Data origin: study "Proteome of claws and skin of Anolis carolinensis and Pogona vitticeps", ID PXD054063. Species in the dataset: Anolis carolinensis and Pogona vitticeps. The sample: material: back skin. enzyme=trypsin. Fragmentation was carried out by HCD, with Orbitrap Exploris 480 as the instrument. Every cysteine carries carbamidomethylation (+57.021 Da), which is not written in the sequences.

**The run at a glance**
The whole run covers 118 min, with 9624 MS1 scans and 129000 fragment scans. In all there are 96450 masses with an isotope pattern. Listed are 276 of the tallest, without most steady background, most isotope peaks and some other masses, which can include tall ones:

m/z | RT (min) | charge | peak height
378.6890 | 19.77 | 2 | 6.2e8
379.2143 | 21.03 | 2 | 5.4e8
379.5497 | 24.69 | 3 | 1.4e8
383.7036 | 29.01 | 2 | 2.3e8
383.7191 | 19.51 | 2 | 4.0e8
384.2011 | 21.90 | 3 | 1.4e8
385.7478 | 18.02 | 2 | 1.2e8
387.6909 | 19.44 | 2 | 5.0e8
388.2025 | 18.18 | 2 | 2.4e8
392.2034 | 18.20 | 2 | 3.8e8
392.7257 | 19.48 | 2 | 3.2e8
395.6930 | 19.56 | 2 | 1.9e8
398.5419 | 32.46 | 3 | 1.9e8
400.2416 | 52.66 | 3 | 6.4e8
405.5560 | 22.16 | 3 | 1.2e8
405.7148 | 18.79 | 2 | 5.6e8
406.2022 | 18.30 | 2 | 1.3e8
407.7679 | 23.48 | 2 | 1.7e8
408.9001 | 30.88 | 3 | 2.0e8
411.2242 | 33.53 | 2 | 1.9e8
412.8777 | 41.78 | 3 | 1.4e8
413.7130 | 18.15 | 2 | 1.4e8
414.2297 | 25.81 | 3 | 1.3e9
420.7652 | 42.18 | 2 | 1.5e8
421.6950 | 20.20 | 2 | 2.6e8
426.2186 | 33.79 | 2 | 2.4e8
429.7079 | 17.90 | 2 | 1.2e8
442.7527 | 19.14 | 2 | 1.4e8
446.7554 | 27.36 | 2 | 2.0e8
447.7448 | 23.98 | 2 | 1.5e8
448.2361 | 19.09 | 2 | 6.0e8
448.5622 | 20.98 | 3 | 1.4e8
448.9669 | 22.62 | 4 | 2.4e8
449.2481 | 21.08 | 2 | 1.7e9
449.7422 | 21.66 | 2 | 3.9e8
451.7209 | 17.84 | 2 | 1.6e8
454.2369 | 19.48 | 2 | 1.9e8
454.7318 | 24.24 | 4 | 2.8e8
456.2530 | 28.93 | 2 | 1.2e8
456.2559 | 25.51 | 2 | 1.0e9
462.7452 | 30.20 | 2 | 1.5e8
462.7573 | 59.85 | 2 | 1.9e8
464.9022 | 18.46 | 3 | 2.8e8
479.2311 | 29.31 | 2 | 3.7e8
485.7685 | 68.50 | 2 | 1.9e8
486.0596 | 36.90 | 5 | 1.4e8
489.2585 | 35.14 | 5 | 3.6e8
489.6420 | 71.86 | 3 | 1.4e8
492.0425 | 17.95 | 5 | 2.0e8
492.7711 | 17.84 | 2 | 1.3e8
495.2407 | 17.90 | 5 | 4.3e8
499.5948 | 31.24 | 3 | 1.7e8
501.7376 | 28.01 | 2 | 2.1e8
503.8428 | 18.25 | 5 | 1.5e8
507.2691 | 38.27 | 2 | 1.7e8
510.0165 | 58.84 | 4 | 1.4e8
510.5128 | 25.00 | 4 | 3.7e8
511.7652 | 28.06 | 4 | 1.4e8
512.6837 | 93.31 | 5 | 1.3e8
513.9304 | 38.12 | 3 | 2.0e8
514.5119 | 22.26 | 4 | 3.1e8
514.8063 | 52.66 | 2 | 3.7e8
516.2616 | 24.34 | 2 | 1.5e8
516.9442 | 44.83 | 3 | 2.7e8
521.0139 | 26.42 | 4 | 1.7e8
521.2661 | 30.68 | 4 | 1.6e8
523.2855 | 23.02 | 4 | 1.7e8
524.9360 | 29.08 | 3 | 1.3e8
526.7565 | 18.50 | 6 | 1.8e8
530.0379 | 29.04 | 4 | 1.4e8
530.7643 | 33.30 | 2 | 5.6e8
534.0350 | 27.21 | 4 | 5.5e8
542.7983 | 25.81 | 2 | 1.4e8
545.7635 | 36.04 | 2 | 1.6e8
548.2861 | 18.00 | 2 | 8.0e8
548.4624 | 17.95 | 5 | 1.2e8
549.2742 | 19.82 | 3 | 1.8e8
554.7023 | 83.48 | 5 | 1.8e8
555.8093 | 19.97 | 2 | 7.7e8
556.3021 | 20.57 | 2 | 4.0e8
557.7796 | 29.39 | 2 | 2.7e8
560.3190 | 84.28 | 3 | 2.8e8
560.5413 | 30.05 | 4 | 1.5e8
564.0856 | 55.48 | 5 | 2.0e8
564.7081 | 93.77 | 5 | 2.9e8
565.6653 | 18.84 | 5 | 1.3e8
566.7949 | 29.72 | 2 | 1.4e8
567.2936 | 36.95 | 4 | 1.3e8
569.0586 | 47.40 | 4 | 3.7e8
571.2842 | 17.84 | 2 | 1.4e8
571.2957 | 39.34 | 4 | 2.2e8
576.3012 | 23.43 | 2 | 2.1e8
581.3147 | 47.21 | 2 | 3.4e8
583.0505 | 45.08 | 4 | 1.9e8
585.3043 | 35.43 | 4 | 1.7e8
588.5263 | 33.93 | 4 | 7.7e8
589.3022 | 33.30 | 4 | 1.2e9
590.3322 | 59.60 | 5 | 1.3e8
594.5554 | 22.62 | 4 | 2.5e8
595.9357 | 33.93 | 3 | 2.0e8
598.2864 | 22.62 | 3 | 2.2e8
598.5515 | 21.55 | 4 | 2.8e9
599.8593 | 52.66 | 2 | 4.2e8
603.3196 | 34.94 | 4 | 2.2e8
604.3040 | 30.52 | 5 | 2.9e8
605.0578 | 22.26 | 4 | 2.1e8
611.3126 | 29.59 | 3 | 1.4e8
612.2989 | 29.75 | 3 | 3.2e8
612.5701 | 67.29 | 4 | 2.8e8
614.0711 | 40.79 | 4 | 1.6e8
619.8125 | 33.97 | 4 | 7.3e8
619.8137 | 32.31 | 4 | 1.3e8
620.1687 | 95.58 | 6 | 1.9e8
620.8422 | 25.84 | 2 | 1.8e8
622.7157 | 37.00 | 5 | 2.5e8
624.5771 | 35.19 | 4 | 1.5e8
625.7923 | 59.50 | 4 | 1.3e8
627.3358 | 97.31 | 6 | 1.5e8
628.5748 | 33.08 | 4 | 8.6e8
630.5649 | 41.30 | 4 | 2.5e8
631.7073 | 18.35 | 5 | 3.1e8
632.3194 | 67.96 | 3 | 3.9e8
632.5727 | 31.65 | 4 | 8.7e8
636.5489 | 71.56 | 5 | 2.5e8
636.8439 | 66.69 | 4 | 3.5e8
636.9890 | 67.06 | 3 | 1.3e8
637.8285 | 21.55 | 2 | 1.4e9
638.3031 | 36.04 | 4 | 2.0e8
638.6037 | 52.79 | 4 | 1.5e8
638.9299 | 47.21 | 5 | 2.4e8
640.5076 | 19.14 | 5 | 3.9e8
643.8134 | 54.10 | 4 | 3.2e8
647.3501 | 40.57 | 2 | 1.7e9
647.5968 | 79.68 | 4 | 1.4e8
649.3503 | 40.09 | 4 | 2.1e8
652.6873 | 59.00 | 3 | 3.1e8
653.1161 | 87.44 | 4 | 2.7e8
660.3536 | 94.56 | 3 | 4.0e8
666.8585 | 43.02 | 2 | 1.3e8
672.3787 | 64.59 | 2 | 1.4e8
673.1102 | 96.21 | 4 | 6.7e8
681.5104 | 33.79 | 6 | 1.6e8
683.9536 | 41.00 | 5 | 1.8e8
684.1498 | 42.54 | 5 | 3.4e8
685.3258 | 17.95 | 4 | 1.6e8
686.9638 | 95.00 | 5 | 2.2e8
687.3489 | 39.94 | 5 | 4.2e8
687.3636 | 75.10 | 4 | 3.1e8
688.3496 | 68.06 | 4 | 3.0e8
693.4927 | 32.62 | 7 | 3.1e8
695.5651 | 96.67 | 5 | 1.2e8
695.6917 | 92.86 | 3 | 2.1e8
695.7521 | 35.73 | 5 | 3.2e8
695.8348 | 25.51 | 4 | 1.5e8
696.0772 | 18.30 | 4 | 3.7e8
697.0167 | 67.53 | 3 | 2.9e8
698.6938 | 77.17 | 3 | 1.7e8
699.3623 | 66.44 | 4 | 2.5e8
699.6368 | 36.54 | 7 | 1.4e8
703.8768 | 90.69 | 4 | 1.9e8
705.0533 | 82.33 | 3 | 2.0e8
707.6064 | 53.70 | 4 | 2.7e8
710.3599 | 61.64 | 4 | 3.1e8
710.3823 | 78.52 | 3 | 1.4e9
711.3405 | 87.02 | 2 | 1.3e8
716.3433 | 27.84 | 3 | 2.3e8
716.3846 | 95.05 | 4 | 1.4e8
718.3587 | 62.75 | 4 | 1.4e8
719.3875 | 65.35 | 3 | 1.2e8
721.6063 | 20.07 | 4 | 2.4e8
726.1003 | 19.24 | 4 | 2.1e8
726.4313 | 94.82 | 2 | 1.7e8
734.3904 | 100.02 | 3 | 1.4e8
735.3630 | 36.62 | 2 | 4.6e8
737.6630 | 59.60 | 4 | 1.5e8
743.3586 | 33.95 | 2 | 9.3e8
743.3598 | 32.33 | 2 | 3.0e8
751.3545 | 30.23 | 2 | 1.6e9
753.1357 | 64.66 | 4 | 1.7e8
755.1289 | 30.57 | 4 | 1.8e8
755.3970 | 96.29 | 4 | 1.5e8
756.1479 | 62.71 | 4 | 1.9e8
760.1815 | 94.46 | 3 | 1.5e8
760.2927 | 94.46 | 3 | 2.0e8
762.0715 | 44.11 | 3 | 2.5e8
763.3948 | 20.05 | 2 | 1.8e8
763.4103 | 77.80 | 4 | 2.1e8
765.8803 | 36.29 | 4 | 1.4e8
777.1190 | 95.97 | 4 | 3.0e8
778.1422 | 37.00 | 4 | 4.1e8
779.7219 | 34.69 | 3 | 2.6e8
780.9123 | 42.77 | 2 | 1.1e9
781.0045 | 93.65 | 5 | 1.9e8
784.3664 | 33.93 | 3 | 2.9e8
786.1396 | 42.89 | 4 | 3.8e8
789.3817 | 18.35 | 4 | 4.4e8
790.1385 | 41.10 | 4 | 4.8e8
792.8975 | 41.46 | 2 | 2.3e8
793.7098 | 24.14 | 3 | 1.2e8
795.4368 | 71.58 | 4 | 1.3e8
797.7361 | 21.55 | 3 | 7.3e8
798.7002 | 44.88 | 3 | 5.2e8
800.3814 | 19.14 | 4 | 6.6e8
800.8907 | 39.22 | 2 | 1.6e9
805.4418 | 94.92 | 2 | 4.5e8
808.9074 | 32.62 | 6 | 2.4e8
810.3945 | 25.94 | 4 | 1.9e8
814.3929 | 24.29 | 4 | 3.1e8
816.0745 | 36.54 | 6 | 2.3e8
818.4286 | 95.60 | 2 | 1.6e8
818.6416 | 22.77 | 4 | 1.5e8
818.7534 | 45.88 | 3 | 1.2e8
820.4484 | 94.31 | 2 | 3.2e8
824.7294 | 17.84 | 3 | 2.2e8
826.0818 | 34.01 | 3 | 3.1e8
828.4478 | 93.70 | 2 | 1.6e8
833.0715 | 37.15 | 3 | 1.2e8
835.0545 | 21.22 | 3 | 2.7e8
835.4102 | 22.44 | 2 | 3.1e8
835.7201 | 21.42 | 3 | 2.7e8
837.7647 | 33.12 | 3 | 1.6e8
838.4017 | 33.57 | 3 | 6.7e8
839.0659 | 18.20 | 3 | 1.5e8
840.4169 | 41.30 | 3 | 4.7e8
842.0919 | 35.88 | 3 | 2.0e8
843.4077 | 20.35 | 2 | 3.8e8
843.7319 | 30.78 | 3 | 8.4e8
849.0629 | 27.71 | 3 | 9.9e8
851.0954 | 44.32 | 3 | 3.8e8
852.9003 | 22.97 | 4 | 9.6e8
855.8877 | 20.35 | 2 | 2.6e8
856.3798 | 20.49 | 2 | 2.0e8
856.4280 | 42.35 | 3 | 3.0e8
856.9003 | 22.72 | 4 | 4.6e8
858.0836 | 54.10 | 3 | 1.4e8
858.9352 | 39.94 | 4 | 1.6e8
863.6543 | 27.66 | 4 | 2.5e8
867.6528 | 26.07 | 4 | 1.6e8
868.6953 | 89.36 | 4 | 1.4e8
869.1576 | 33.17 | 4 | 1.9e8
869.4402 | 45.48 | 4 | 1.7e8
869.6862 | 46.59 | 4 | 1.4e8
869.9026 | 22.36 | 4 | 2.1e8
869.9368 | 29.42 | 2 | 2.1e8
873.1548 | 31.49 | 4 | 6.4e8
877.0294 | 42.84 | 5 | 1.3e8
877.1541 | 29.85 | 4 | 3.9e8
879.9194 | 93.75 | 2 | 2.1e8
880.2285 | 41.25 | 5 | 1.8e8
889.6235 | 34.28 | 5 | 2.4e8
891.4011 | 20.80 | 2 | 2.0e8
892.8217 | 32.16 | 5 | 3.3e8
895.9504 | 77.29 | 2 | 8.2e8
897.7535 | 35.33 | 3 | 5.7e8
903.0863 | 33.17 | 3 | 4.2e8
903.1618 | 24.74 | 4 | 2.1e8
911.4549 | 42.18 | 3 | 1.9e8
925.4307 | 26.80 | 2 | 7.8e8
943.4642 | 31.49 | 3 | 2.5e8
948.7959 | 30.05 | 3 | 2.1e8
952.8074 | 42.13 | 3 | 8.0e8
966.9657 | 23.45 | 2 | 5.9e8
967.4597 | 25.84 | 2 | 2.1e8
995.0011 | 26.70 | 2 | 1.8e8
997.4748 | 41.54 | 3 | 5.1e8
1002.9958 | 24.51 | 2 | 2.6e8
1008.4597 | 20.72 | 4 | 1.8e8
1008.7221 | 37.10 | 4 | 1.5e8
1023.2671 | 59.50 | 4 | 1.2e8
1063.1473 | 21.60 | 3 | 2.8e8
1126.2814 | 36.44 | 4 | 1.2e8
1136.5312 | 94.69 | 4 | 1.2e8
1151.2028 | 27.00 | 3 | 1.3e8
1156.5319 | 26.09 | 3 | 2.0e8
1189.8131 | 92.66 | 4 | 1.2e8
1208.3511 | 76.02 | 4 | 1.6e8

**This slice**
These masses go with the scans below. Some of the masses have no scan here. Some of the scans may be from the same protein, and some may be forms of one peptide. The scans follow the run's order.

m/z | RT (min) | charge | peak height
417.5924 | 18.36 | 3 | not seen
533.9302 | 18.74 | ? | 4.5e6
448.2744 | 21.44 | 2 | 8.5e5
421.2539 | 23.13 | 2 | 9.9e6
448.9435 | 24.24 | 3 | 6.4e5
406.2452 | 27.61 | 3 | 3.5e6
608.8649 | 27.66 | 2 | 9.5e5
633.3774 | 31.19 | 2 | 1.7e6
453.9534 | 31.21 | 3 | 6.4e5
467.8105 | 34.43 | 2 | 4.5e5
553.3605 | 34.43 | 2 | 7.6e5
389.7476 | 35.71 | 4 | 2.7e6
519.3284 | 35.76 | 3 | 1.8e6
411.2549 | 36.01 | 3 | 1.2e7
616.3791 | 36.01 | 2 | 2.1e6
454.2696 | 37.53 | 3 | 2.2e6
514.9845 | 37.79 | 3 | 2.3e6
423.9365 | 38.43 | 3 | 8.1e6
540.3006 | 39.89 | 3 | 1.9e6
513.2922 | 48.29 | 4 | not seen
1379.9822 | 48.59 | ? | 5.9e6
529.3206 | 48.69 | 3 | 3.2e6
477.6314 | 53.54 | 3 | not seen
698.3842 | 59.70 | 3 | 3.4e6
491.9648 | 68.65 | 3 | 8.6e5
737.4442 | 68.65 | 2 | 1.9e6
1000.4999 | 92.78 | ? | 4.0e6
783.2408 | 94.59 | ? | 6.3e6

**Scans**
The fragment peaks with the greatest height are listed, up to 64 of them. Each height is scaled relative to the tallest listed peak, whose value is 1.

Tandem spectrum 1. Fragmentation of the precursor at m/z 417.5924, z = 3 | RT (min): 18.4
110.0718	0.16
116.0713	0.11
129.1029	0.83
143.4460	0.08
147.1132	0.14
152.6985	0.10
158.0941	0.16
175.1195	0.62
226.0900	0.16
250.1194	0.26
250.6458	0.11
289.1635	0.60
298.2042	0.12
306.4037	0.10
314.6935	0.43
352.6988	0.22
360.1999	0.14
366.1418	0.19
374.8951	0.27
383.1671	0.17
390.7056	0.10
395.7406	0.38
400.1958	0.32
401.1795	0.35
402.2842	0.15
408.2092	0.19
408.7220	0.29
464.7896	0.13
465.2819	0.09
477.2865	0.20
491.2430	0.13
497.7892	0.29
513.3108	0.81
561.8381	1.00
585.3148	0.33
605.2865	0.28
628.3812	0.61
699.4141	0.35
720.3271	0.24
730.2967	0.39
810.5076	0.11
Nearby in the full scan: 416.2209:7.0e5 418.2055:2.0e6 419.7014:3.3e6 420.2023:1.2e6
Shortlist:
#1 KPPTKAPEVRK | firm, 99%
Peak identities:
129.1029: y1-H2O
147.1132: y1
314.6935: y5 2+
374.8951: y10 3+
402.2842: y3
513.3108: y9 2+
561.8381: y10 2+
628.3812: y5
699.4141: y6

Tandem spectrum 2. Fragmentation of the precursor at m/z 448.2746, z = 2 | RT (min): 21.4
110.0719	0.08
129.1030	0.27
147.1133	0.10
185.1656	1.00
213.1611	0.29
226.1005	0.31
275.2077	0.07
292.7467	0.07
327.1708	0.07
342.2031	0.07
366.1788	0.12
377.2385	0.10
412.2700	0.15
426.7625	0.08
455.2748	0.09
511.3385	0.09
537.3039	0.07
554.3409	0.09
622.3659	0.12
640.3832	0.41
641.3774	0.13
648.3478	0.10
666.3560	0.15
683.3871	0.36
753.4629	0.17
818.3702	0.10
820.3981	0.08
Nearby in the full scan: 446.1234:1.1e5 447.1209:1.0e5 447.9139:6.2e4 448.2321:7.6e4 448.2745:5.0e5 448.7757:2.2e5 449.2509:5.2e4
Shortlist:
#1 [Carbamyl]-VIEVHKK | fair, 70%
#2 VIEVHK[Carbamyl]K | speculative, 5%
The peaks do not settle the modification site.
Peak identities for the leading candidate:
110.0719: imm H
129.1030: y1-H2O
147.1133: y1
275.2077: y2
342.2031: int IEV
366.1788: int EVH
377.2385: y6 2+
412.2700: y3
511.3385: y4
622.3659: y5-H2O
640.3832: y5
753.4629: y6

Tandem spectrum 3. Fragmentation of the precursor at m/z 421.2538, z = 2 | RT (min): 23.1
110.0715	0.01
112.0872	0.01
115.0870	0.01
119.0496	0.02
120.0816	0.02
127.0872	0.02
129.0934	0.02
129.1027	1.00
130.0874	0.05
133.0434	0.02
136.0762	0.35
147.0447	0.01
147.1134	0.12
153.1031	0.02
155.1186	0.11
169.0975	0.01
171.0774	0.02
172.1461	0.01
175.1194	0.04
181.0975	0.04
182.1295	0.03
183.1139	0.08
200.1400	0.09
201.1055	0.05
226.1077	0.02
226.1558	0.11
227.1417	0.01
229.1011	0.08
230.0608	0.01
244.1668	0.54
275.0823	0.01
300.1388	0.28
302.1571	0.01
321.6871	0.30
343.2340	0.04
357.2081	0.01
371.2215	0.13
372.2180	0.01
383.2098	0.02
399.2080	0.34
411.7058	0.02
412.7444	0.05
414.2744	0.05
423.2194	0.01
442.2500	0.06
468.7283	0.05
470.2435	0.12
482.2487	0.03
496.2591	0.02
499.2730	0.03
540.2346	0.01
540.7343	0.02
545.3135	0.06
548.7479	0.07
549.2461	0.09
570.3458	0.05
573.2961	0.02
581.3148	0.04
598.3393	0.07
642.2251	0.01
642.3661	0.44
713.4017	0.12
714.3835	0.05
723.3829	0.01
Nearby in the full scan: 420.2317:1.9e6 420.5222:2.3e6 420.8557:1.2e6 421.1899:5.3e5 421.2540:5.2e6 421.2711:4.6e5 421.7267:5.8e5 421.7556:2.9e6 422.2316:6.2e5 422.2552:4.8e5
Shortlist:
#1 KAPMAVPK | firm, 99%
Peak identities:
129.1027: y1-H2O
130.0874: y1-NH3
147.1134: y1
172.1461: a2
182.1295: b2-H2O
183.1139: b2-NH3
200.1400: b2
226.1558: y2-H2O
227.1417: y2-NH3
244.1668: y2
300.1388: int APM
302.1571: int MAV
321.6871: y6 2+
343.2340: y3
357.2081: y7 2+
399.2080: int PMAV
412.7444: p-NH3 2+
414.2744: y4
482.2487: b5-NH3
496.2591: int PMAVP
499.2730: b5
545.3135: y5
570.3458: a6
581.3148: b6-NH3
598.3393: b6
642.3661: y6
713.4017: y7

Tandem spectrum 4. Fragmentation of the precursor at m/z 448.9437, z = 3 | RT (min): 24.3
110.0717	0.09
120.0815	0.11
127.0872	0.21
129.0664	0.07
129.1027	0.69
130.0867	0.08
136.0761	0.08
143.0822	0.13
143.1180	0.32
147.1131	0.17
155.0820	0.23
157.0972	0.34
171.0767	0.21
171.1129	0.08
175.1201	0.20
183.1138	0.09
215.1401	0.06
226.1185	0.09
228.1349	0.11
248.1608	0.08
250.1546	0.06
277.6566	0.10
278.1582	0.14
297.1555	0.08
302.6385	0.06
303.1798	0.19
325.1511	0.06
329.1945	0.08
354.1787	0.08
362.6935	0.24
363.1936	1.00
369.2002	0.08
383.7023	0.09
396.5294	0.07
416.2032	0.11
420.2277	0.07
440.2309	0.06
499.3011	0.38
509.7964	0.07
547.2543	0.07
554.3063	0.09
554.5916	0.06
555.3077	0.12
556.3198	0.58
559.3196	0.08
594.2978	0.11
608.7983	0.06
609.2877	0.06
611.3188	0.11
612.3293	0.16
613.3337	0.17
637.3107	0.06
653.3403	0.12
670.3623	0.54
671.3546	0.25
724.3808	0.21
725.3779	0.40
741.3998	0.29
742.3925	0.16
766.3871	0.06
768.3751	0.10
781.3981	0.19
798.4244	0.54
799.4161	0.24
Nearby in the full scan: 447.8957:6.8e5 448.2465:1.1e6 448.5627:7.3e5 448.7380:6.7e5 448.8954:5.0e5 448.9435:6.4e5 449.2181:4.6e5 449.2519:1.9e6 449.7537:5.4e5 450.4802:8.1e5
Shortlist:
#1 KVVTEEKIAVTK | tentative, 45%
Peak identities:
129.1027: y1-H2O
130.0867: y1-NH3
147.1131: y1
248.1608: y2
509.7964: y9 2+
559.3196: y10 2+
Apparently also in the isolation window: VGANGPVGAR, 2+, precursor 449.25. Ions: b2 157.0972, y1 175.1201, b3 228.1349, y3 303.1798, y5 499.3011, y6 556.3198, y7 670.3623, y8 741.3998, y9 798.4244

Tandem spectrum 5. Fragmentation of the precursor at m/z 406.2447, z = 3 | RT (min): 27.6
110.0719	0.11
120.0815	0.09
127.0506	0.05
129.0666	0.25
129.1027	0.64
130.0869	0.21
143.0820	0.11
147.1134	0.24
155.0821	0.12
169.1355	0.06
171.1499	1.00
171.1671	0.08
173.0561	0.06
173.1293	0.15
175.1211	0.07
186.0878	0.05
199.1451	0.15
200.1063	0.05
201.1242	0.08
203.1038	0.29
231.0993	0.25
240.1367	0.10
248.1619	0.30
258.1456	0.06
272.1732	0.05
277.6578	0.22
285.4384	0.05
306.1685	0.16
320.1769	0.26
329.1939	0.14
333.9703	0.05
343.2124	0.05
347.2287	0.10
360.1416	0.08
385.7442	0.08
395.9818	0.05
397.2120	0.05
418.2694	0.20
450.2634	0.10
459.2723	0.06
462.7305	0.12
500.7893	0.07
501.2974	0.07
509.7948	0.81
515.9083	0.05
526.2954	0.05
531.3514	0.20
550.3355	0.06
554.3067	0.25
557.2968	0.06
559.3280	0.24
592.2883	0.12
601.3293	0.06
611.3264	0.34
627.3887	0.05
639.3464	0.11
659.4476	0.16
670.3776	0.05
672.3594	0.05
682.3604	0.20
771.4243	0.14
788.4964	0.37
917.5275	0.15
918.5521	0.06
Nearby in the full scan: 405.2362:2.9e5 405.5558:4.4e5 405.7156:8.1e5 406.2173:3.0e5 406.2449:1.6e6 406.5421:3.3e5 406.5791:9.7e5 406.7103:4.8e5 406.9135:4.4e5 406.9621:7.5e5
Shortlist:
#1 VVTEEKIAVTK | firm, 99%
Peak identities:
129.1027: y1-H2O
130.0869: y1-NH3
147.1134: y1
171.1499: a2
199.1451: b2
201.1242: y4-NH3 2+
203.1038: int TE-CO
231.0993: int TE
240.1367: int EK-H2O
248.1619: y2
258.1456: int EK
347.2287: y3
360.1416: int TEE
385.7442: y7-H2O 2+
418.2694: y4
450.2634: y8-H2O 2+
459.2723: y8 2+
500.7893: y9-H2O 2+
509.7948: y9 2+
531.3514: y5
559.3280: y10 2+
659.4476: y6
788.4964: y7
917.5275: y8

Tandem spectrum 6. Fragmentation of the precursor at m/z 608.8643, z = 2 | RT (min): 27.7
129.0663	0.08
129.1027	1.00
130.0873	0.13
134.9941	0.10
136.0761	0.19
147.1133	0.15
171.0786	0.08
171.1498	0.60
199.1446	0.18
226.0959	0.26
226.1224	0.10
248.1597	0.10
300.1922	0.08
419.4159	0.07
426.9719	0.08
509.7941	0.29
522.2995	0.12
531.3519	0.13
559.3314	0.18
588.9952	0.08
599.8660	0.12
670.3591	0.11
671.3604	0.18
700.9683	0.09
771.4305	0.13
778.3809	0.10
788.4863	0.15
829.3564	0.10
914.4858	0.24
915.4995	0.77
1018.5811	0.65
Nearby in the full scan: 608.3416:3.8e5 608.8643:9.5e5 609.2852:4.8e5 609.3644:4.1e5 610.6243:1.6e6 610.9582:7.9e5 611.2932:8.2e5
Same neutral mass as scan 5, in a different charge state and at about the same time. Shared peaks include scan 5's b2, y1, y2, y5, y7, y9 2+ and y10 2+.
Shortlist:
#1 VVTEEKIAVTK | firm, 99%
Peak identities:
129.1027: y1-H2O
130.0873: y1-NH3
147.1133: y1
171.1498: a2
199.1446: b2
248.1597: y2
300.1922: b3
509.7941: y9 2+
531.3519: y5
559.3314: y10 2+
788.4863: y7
1018.5811: y9

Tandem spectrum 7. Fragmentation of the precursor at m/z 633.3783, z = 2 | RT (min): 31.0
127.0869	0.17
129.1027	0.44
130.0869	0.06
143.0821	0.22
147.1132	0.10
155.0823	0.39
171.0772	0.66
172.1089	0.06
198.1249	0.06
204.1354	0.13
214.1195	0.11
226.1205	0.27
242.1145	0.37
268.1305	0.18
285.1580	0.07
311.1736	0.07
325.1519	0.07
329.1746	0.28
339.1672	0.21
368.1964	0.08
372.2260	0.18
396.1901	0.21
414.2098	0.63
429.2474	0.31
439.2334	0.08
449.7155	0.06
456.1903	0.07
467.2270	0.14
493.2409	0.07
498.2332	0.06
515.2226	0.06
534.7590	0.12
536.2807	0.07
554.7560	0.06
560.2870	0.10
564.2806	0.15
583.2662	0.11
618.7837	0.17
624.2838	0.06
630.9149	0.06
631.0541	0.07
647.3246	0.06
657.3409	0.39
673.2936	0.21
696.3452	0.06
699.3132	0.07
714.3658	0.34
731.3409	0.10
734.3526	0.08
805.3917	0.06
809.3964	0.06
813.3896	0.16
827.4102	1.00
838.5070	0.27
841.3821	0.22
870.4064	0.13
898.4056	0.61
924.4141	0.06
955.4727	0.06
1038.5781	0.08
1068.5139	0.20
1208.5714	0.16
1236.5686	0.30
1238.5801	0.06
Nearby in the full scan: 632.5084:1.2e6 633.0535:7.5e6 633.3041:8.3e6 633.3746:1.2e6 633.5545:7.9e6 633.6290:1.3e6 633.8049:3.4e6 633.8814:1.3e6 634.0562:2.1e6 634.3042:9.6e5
Shortlist:
#1 KVEAPPPTIVSK | good, 90%
Peak identities:
129.1027: y1-H2O
130.0869: y1-NH3
147.1132: y1
838.5070: y8
1038.5781: y10

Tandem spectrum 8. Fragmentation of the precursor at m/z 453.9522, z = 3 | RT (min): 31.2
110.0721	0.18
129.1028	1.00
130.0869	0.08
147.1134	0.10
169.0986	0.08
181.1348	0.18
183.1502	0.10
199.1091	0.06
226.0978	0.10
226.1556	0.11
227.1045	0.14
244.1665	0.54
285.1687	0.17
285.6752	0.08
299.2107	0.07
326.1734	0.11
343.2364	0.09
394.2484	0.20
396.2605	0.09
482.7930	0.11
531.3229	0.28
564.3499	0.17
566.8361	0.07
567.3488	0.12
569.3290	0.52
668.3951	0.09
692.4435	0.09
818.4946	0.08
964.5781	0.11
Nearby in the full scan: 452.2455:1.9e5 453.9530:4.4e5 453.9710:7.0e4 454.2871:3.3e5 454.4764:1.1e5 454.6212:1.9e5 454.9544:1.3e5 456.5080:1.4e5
Shortlist:
#1 KVAPPAKVPEVPK | firm, 99%
Peak identities:
129.1028: y1-H2O
130.0869: y1-NH3
147.1134: y1
169.0986: int AP
199.1091: int PE-CO
226.1556: y2-H2O
227.1045: int PE
244.1665: y2
285.1687: y5 2+
299.2107: b3
326.1734: int VPE
343.2364: y3
396.2605: b4
482.7930: y9 2+
531.3229: y10 2+
564.3499: b6
566.8361: y11 2+
569.3290: y5
668.3951: y6
692.4435: b7
964.5781: y9

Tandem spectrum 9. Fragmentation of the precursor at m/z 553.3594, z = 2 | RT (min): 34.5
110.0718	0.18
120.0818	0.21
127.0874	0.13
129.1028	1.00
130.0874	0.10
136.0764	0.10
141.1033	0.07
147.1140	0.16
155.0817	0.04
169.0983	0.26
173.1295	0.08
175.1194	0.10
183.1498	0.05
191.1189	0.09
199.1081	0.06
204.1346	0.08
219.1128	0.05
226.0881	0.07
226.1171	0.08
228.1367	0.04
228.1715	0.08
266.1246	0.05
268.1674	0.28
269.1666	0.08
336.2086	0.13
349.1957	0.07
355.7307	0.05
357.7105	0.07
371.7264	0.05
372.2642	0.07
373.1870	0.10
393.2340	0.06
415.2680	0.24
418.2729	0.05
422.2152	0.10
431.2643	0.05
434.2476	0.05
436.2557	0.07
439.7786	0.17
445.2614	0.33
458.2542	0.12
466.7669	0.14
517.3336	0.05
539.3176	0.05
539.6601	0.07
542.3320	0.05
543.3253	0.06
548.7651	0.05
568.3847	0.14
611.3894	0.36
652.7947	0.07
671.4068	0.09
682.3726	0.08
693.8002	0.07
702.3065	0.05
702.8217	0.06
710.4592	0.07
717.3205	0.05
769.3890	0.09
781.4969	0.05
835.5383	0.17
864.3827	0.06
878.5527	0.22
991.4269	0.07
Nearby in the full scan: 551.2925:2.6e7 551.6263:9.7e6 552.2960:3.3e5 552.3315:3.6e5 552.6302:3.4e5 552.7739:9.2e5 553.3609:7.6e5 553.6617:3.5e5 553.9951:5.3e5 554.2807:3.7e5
Shortlist:
#1 KVPAVPVPK[Carbamyl]K | good, 85%
Peak identities:
129.1028: y1-H2O
130.0874: y1-NH3
147.1140: y1
228.1715: b2
268.1674: int VPA
355.7307: y6 2+
415.2680: y3
431.2643: y8-NH3 2+
439.7786: y8 2+
611.3894: y5
710.4592: y6
781.4969: y7
878.5527: y8

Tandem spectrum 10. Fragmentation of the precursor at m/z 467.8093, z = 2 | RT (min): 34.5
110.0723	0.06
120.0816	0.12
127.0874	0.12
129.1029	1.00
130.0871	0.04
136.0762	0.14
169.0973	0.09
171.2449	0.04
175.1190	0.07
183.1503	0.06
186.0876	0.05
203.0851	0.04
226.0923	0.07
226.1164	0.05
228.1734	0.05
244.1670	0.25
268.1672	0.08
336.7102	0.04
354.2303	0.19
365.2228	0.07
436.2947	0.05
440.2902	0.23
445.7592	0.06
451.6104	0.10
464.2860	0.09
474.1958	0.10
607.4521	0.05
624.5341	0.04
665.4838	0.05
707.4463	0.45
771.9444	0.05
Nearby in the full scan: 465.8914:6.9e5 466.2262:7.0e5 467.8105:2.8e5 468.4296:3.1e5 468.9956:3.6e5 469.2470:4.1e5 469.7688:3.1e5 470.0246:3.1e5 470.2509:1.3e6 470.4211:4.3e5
Relative to scan 9, this peptide measures about 171.10 Da lighter. The peaks in common include scan 9's b2. Shifted by that mass, divided by the ion's charge: that scan's y3 to 244.1670 (y2 here), y5 to 440.2902 (y4 here), y8 to 707.4463 (y7 here), y8 2+ to 354.2303 (y7 2+ here).
Shortlist:
#1 KVPAVPVPK | tentative, 60%
Peak identities:
129.1029: y1-H2O
130.0871: y1-NH3
228.1734: b2
244.1670: y2
268.1672: int VPA
354.2303: y7 2+
365.2228: int PAVP
440.2902: y4
707.4463: y7

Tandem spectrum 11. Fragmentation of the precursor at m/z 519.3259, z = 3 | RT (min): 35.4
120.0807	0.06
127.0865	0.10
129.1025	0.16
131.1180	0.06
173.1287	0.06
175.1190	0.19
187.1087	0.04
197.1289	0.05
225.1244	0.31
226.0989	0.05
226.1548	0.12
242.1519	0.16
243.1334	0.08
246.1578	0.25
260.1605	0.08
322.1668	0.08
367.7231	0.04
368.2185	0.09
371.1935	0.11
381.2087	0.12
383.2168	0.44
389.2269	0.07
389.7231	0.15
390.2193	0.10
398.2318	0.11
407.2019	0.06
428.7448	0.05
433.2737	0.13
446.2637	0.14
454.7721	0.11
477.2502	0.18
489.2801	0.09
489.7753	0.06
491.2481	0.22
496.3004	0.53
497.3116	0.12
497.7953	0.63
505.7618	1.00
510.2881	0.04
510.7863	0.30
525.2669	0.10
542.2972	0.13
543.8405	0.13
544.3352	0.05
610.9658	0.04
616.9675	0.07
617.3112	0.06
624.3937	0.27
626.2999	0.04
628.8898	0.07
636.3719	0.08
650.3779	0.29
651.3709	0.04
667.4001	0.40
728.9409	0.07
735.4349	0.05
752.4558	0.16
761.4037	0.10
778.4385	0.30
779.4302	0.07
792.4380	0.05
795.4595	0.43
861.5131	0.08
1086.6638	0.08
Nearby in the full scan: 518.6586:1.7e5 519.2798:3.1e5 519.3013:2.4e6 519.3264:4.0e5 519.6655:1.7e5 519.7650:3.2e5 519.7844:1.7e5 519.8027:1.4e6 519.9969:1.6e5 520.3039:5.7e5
Shortlist:
#1 VSIAVPKPKPPPPTK | good, 90%
Peak identities:
129.1025: y1-H2O
187.1087: b2
543.8405: y10 2+
628.8898: y12 2+
636.3719: y6
728.9409: y14 2+
861.5131: y8
1086.6638: y10

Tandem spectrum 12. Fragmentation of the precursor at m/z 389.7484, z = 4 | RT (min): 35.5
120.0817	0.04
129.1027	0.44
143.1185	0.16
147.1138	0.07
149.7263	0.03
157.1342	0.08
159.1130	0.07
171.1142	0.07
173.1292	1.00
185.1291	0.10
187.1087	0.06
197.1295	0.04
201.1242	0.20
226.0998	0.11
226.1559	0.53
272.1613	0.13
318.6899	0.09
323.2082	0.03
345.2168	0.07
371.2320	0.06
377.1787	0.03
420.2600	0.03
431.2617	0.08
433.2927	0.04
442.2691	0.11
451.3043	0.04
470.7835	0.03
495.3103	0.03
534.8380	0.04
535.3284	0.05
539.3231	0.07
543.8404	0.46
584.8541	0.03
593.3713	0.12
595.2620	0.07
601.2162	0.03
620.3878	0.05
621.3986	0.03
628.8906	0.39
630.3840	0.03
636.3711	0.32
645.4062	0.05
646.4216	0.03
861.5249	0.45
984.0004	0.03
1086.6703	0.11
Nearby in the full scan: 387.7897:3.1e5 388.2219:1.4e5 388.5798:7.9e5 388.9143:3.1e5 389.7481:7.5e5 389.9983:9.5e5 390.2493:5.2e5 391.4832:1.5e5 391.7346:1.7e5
Same neutral mass as scan 11, at another charge and at about the same time. The peaks in common include scan 11's b2, y6, y8, y10, y10 2+ and y12 2+.
Shortlist:
#1 VSIAVPKPKPPPPTK | firm, 99%
Peak identities:
129.1027: y1-H2O
143.1185: int AV-CO
147.1138: y1
157.1342: int IA-CO
159.1130: a2
171.1142: int AV
173.1292: int SI-CO
185.1291: int IA
187.1087: b2
197.1295: int VP
201.1242: int SI
226.1559: int PK
272.1613: int SIA
318.6899: y6 2+
323.2082: int PKP
345.2168: y3
371.2320: b4
420.2600: int PKPP
431.2617: y8 2+
442.2691: y4
451.3043: int PKPK
495.3103: y9 2+
534.8380: y10-H2O 2+
535.3284: y10-NH3 2+
539.3231: y5
543.8404: y10 2+
584.8541: y11-NH3 2+
593.3713: y11 2+
620.3878: y12-NH3 2+
628.8906: y12 2+
636.3711: y6
861.5249: y8
1086.6703: y10

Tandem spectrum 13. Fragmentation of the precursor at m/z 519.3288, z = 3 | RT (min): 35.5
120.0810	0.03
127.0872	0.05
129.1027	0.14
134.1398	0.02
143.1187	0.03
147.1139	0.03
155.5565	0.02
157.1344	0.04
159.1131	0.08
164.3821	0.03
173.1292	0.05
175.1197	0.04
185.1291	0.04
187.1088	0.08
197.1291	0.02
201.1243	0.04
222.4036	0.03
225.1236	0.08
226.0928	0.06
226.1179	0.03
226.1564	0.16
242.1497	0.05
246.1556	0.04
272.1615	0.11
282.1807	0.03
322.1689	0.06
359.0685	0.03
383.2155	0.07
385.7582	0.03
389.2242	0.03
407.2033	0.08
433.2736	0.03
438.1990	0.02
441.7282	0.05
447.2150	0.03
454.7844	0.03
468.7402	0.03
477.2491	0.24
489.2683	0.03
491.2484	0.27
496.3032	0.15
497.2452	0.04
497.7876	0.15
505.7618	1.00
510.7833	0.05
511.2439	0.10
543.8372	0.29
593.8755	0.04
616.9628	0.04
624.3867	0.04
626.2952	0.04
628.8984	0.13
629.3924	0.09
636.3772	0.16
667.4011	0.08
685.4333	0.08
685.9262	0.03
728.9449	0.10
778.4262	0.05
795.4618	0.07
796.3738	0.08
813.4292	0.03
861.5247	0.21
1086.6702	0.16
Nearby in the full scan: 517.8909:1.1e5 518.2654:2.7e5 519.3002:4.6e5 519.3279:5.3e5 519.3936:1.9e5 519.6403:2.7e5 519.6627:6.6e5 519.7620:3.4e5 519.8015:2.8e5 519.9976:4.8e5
The same neutral mass as scan 12, in a different charge state and at about the same time. Recurring here: scan 12's b2, y1, y6, y8, y10, y10 2+ and y12 2+.
Shortlist:
#1 VSIAVPKPKPPPPTK | firm, 99%
Peak identities:
129.1027: y1-H2O
147.1139: y1
159.1131: a2
187.1088: b2
272.1615: int SIA
282.1807: b3-H2O
543.8372: y10 2+
628.8984: y12 2+
636.3772: y6
685.4333: y13 2+
728.9449: y14 2+
861.5247: y8
1086.6702: y10

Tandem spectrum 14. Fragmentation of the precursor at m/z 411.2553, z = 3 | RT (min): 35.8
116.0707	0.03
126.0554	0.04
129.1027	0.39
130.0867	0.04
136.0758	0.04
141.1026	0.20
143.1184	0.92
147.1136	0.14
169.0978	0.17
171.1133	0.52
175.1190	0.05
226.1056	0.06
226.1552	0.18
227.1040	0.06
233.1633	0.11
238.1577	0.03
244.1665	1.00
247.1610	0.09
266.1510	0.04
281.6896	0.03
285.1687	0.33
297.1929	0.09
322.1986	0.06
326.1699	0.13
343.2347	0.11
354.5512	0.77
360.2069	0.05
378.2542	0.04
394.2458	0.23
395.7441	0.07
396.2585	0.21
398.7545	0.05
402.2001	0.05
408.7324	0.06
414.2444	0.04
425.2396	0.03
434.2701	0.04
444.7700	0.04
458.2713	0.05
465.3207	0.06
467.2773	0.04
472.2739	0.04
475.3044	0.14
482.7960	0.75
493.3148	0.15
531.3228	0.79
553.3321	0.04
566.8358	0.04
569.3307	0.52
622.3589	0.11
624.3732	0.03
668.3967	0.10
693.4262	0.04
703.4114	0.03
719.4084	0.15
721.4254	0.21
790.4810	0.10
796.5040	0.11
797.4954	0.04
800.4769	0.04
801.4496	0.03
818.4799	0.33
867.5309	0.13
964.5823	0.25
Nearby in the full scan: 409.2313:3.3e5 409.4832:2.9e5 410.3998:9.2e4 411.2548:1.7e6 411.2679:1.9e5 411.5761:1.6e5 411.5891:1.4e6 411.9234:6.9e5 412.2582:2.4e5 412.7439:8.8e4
Compared with scan 8, this peptide measures about 128.09 Da lighter. Shared peaks include scan 8's y3, y5, y5 2+, y6, y9, y9 2+, y10 2+ and y11 2+.
Shortlist:
#1 VAPPAKVPEVPK | firm, 99%
Peak identities:
129.1027: y1-H2O
130.0867: y1-NH3
141.1026: int AP-CO
143.1184: a2
147.1136: y1
169.0978: int AP
171.1133: b2
226.1552: y2-H2O
227.1040: int PE
244.1665: y2
266.1510: int APP
285.1687: y5 2+
297.1929: int PAK
322.1986: y9 3+
326.1699: int VPE
343.2347: y3
354.5512: y10 3+
394.2458: int PPAK
396.2585: int PAKV
398.7545: y7 2+
425.2396: int VPEV
434.2701: y8 2+
472.2739: y4
482.7960: y9 2+
493.3148: int PPAKV
531.3228: y10 2+
566.8358: y11 2+
569.3307: y5
622.3589: int PAKVPE
668.3967: y6
867.5309: y8
964.5823: y9

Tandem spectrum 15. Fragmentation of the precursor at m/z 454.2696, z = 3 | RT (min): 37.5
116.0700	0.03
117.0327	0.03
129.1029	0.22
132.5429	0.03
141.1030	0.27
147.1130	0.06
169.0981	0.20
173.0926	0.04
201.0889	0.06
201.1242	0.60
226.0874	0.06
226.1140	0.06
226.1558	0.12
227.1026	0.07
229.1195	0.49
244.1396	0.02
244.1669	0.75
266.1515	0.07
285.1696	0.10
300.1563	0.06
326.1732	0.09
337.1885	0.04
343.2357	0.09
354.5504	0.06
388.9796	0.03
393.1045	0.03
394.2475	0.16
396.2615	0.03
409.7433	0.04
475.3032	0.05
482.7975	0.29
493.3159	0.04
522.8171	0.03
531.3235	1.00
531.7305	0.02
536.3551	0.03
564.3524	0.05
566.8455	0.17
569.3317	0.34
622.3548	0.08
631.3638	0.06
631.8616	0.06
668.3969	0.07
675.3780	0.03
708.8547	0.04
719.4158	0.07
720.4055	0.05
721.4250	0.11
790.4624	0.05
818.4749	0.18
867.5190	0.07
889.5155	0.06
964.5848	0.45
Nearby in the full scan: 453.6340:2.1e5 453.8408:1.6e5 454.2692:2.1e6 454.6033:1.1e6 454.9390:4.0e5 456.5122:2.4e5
Shortlist:
#1 VEAPPAKVPEVPK | firm, 99%
Peak identities:
129.1029: y1-H2O
141.1030: int AP-CO
147.1130: y1
169.0981: int AP
173.0926: int EA-CO
201.0889: int EA
201.1242: a2
226.1558: y2-H2O
227.1026: int PE
229.1195: b2
244.1669: y2
266.1515: int APP
285.1696: y5 2+
300.1563: b3
326.1732: int VPE
337.1885: int APPA
343.2357: y3
354.5504: y10 3+
394.2475: int PPAK
396.2615: int PAKV
482.7975: y9 2+
493.3159: int PPAKV
531.3235: y10 2+
566.8455: y11 2+
569.3317: y5
622.3548: y12-H2O 2+
631.3638: y12 2+
631.8616: y12 2+ M+1
668.3969: y6
889.5155: b9
964.5848: y9

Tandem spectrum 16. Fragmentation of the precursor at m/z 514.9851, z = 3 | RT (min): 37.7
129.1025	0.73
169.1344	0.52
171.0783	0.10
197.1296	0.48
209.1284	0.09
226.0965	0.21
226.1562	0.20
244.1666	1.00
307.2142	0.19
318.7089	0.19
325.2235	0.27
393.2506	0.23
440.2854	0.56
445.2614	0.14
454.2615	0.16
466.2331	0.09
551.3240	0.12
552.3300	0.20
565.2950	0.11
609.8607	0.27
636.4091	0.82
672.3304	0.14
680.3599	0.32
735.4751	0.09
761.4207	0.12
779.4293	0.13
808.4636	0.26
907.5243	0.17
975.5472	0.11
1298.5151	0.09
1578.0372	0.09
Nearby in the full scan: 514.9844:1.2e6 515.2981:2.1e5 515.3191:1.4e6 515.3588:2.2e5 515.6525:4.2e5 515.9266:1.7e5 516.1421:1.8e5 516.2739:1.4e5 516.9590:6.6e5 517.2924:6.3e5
Shortlist:
#1 KPVPEEKVPVPVPK | firm, 99%
Peak identities:
129.1025: y1-H2O
169.1344: int PV-CO
197.1296: int PV
209.1284: b2-NH3
226.1562: b2
244.1666: y2
307.2142: b3-H2O
318.7089: y6 2+
325.2235: b3
393.2506: int VPVP
440.2854: y4
445.2614: b8-H2O 2+
454.2615: b8 2+
551.3240: b5
552.3300: b10 2+
609.8607: y11 2+
636.4091: y6
680.3599: b6
735.4751: y7
808.4636: b7
907.5243: b8

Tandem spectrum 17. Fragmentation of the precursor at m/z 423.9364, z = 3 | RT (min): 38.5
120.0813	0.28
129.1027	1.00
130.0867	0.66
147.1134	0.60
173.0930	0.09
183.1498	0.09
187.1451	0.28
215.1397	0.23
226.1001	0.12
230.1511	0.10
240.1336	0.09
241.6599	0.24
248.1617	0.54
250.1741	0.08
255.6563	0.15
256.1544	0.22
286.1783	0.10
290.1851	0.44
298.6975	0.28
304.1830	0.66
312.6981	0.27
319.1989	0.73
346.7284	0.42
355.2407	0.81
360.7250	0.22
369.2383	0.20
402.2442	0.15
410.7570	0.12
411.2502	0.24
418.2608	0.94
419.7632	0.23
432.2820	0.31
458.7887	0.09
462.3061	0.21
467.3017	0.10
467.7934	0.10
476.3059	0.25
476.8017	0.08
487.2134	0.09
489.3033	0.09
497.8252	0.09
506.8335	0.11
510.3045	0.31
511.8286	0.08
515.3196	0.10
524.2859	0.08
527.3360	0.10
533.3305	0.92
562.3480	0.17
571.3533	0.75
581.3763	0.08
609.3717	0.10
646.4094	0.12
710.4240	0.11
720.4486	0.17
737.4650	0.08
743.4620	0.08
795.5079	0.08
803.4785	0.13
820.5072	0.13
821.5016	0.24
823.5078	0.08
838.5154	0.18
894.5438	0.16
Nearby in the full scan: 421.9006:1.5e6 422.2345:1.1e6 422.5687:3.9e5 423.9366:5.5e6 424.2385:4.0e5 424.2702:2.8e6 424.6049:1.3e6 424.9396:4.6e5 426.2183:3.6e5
Shortlist:
#1 KERLPITIATK | firm, 99%
Peak identities:
129.1027: y1-H2O
130.0867: y1-NH3
147.1134: y1
173.0930: int AT
187.1451: int IT-CO
215.1397: int IT
230.1511: a2
240.1336: b2-H2O
248.1617: y2
255.6563: b4-NH3 2+
286.1783: int TIA
304.1830: b5-NH3 2+
312.6981: b5 2+
319.1989: y3
360.7250: b6-NH3 2+
369.2383: b6 2+
410.7570: b7-H2O 2+
411.2502: b7-NH3 2+
418.2608: p-NH3 3+
419.7632: b7 2+
432.2820: y4
467.3017: b8-H2O 2+
467.7934: b8-NH3 2+
476.3059: b8 2+
497.8252: y9-H2O 2+
506.8335: y9 2+
510.3045: b4-NH3
511.8286: b9 2+
515.3196: y5-H2O
527.3360: b4
533.3305: y5
562.3480: b10 2+
571.3533: y10 2+
646.4094: y6
720.4486: b6-NH3
737.4650: b6
743.4620: y7
820.5072: b7-H2O
821.5016: b7-NH3
838.5154: b7

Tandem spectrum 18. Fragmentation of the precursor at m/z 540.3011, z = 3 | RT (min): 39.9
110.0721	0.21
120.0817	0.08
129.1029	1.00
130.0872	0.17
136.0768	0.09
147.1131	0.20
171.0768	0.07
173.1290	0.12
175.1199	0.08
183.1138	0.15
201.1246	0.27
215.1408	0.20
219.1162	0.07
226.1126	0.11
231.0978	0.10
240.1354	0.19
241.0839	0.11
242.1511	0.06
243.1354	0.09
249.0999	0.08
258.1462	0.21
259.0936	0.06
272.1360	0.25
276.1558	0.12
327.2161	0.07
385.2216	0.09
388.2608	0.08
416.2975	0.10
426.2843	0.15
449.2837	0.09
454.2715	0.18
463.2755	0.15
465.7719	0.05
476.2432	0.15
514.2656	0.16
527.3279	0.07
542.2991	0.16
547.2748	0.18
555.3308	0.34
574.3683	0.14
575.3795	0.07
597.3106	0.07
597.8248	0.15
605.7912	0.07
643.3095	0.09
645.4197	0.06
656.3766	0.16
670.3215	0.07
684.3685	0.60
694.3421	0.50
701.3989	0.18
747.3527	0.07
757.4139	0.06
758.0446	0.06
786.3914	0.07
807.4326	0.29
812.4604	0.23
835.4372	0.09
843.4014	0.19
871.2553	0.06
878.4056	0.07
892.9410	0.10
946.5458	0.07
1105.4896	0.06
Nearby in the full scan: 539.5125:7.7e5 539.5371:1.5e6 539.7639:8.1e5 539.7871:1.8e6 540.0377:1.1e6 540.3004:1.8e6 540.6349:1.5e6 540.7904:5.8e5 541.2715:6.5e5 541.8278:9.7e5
Shortlist:
#1 RAVVEEKIFAAEEK | firm, 99%
Peak identities:
120.0817: imm F
129.1029: y1-H2O
130.0872: y1-NH3
147.1131: y1
258.1462: y2-H2O
276.1558: y2
327.2161: b3
426.2843: b4
454.2715: b8-H2O 2+
463.2755: b8 2+
476.2432: y4
547.2748: y5
555.3308: b5
597.3106: y10 2+
656.3766: a6
684.3685: b6
694.3421: y6
807.4326: y7
812.4604: b7

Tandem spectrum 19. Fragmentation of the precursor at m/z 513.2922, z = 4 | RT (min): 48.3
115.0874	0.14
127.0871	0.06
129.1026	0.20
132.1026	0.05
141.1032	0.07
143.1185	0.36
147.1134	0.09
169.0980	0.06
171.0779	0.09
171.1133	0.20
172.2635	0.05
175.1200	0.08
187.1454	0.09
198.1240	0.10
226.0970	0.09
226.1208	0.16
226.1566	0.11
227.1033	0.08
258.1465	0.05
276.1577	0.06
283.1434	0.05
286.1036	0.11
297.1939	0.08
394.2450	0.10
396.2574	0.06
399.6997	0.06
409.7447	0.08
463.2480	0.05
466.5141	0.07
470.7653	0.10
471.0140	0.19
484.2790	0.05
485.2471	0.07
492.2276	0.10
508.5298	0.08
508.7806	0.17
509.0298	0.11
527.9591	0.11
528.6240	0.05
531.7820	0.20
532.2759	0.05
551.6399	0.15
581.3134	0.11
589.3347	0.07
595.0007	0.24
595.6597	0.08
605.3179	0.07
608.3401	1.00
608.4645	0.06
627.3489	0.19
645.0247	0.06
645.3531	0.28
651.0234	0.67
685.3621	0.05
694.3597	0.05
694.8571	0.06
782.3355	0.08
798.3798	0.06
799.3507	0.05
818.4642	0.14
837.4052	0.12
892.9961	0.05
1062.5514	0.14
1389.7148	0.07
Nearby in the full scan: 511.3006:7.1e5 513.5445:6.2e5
Compared with scan 14, the neutral mass is about 818.40 Da heavier. Recurring here: that scan's b2 and y1. Shifted by that mass, divided by the ion's charge: scan 14's y2 to 1062.5514 (y9 here), y5 2+ to 694.3597 (y12 2+ here), y9 3+ to 595.0007 (y16 3+ here), y10 3+ to 627.3489 (y17 3+ here).
Shortlist:
#1 VAPPAKVPEVPKTMISEEK | firm, 99%
Peak identities:
129.1026: y1-H2O
143.1185: a2
147.1134: y1
171.1133: b2
258.1465: y2-H2O
276.1577: y2
297.1939: int PAK
394.2450: int PPAK
463.2480: y12 3+
470.7653: y17 4+
471.0140: y17 4+ M+1
492.2276: y4
508.7806: p-H2O 4+
509.0298: p-NH3 4+
531.7820: y9 2+
581.3134: y10 2+
595.0007: y16 3+
605.3179: y5
627.3489: y17 3+
651.0234: y18 3+
685.3621: y12-H2O 2+
694.3597: y12 2+
694.8571: y12 2+ M+1
837.4052: y7
1062.5514: y9

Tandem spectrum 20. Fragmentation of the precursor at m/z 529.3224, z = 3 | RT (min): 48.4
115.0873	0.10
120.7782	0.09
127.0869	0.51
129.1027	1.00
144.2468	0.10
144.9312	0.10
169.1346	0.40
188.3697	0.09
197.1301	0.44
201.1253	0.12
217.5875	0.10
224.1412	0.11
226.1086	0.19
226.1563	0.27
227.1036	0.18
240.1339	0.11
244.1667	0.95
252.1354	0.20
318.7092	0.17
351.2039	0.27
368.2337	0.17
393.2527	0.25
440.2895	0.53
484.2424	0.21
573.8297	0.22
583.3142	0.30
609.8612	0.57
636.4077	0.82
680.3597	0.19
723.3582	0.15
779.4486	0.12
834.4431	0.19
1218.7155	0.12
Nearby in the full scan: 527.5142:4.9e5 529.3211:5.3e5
Shortlist:
#1 [Carbamyl]-KPVPEEKVPVPVPK | speculative, 20%
#2 K[Carbamyl]PVPEEKVPVPVPK | speculative, 10%
The peaks do not settle the modification site.
Peak identities for the leading candidate:
129.1027: y1-H2O
169.1346: int PV-CO
197.1301: int PV
224.1412: b4-H2O 2+
226.1563: y2-H2O
227.1036: int PE
244.1667: y2
252.1354: b2-NH3
318.7092: y6 2+
351.2039: b3-NH3
368.2337: b3
393.2527: int VPVP
440.2895: y4
484.2424: int PEEK
573.8297: b10 2+
583.3142: int PEEKV
609.8612: y11 2+
636.4077: y6
680.3597: int PVPEEK
834.4431: b7-NH3
1218.7155: y11

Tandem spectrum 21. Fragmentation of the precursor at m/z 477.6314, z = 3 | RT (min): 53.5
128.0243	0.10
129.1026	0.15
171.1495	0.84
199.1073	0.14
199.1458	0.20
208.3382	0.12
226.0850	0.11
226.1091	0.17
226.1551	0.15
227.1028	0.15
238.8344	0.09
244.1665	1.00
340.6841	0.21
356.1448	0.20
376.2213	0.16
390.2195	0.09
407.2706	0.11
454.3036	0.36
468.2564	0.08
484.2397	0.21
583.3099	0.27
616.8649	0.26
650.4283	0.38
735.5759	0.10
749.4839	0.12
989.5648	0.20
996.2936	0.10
Shortlist:
#1 VVPEEKVPVPIPK | good, 90%
Peak identities:
129.1026: y1-H2O
171.1495: a2
199.1073: int PE-CO
199.1458: b2
226.1551: y2-H2O
227.1028: int PE
244.1665: y2
356.1448: int PEE
454.3036: y4
484.2397: int PEEK
583.3099: int PEEKV
616.8649: y11 2+
650.4283: y6
749.4839: y7

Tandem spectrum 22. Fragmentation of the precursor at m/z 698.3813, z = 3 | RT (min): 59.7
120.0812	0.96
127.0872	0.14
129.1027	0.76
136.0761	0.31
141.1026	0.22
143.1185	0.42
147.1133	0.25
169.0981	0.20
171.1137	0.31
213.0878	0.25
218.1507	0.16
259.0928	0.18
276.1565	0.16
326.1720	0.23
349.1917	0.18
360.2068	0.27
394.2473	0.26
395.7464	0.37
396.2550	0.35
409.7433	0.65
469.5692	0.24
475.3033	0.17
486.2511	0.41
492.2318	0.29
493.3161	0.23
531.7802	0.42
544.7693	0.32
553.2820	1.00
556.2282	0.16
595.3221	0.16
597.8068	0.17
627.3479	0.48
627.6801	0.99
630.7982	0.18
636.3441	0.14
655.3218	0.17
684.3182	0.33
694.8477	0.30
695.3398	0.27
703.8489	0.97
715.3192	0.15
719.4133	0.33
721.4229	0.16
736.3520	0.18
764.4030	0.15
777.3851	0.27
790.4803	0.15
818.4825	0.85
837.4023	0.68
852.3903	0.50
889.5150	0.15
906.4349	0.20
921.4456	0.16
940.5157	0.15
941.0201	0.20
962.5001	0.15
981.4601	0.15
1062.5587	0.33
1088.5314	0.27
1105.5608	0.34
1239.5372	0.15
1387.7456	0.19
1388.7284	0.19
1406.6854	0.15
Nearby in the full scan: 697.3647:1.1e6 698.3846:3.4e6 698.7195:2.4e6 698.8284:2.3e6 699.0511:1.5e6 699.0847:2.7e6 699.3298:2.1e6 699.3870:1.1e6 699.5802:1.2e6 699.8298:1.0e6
Shortlist:
#1 VAPPAKVPEVPK[Carbamyl]TMISEEK | tentative, 40%
Peak identities:
129.1027: y1-H2O
143.1185: a2
147.1133: y1
171.1137: b2
276.1565: y2
326.1720: int VPE
394.2473: int PPAK
492.2318: y4
493.3161: int PPAKV
544.7693: y9-NH3 2+
553.2820: y9 2+
736.3520: y6
837.4023: y7
889.5150: b9
1088.5314: y9-NH3
1105.5608: y9

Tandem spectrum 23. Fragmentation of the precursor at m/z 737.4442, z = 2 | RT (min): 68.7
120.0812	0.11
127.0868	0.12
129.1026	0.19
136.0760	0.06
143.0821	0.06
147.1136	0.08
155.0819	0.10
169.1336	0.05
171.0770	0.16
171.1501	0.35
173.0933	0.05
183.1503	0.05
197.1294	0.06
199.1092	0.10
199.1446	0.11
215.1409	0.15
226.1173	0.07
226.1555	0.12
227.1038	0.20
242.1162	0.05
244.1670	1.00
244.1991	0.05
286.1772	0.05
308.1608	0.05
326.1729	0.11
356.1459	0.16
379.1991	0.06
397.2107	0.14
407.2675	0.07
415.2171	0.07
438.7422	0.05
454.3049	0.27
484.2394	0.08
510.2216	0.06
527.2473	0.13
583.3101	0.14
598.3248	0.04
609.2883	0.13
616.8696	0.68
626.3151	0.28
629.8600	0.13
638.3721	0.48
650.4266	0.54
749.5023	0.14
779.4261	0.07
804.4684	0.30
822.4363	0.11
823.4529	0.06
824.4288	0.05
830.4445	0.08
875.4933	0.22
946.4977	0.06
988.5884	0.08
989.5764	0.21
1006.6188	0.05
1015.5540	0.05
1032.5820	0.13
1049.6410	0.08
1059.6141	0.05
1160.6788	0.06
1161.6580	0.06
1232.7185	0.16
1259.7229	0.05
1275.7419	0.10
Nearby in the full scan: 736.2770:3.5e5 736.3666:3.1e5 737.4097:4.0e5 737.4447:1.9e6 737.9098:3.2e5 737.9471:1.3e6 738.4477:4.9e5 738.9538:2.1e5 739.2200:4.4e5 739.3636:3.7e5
Compared with scan 21, the neutral mass is about 43.00 Da heavier. Shared peaks include that scan's b2, y2, y4 and y6. Shifted by that mass, divided by the ion's charge: scan 21's y11 2+ to 638.3721.
Shortlist:
#1 VVPEEK[Carbamyl]VPVPIPK | good, 90%
Peak identities:
129.1026: y1-H2O
147.1136: y1
171.1501: a2
199.1446: b2
226.1555: y2-H2O
244.1670: y2
308.1608: int VPE-H2O
326.1729: int VPE
356.1459: int PEE
407.2675: int PVPI
454.3049: y4
527.2473: int PEEK[Carbamyl]
626.3151: int PEEK[Carbamyl]V
629.8600: y11-NH3 2+
638.3721: y11 2+
650.4266: y6
749.5023: y7
1049.6410: y9
1160.6788: y10-H2O
1161.6580: y10-NH3
1275.7419: y11

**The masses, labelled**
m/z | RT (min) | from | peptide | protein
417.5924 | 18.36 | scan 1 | KPPTKAPEVRK | TTN
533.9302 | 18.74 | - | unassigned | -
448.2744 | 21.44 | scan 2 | [Carbamyl]-VIEVHKK (uncertain) | TTN, if the peptide is right
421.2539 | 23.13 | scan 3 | KAPMAVPK | TTN
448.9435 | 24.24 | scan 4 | KVVTEEKIAVTK (only a guess) | TTN, if the peptide is right
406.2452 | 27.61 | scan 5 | VVTEEKIAVTK | TTN
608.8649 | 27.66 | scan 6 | VVTEEKIAVTK | TTN
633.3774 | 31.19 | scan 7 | KVEAPPPTIVSK | TTN
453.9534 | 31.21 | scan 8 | KVAPPAKVPEVPK | TTN
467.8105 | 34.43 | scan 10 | KVPAVPVPK (uncertain) | TTN, if the peptide is right
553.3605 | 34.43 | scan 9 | KVPAVPVPK[Carbamyl]K | TTN
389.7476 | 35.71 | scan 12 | VSIAVPKPKPPPPTK | TTN
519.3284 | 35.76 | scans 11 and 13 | VSIAVPKPKPPPPTK | TTN
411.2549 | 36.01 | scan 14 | VAPPAKVPEVPK | TTN
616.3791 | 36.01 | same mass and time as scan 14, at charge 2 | VAPPAKVPEVPK | TTN
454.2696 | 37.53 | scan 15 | VEAPPAKVPEVPK | TTN
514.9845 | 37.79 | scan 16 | KPVPEEKVPVPVPK | TTN
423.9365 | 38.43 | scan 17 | KERLPITIATK | TTN
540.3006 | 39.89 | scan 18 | RAVVEEKIFAAEEK | TTN
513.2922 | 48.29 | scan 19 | VAPPAKVPEVPKTMISEEK | TTN
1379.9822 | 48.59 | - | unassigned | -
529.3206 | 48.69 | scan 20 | [Carbamyl]-KPVPEEKVPVPVPK (only a guess) | TTN, if the peptide is right
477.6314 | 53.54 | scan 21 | VVPEEKVPVPIPK | TTN
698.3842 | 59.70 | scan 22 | VAPPAKVPEVPK[Carbamyl]TMISEEK (only a guess) | TTN, if the peptide is right
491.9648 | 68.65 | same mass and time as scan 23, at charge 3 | VVPEEK[Carbamyl]VPVPIPK | TTN
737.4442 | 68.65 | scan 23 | VVPEEK[Carbamyl]VPVPIPK | TTN
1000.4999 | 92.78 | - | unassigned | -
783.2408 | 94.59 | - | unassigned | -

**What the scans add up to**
- Scans 1, 3, 5, 6, 7, 8, 9, 11, 12, 13, 14, 15, 16, 17, 18, 19, 21 and 23: 14 peptides of Titin (TTN, A0ABM5EUM0). These scans cover residues 10553-10579, 10680-10699, 10727-10737, 10752-10765, 10767-10801, 10837-10847, 10850-10860, 10974-10983 and 11024-11036 of its 35318 residues. Scans 2, 4, 10, 20 and 22 may belong here too.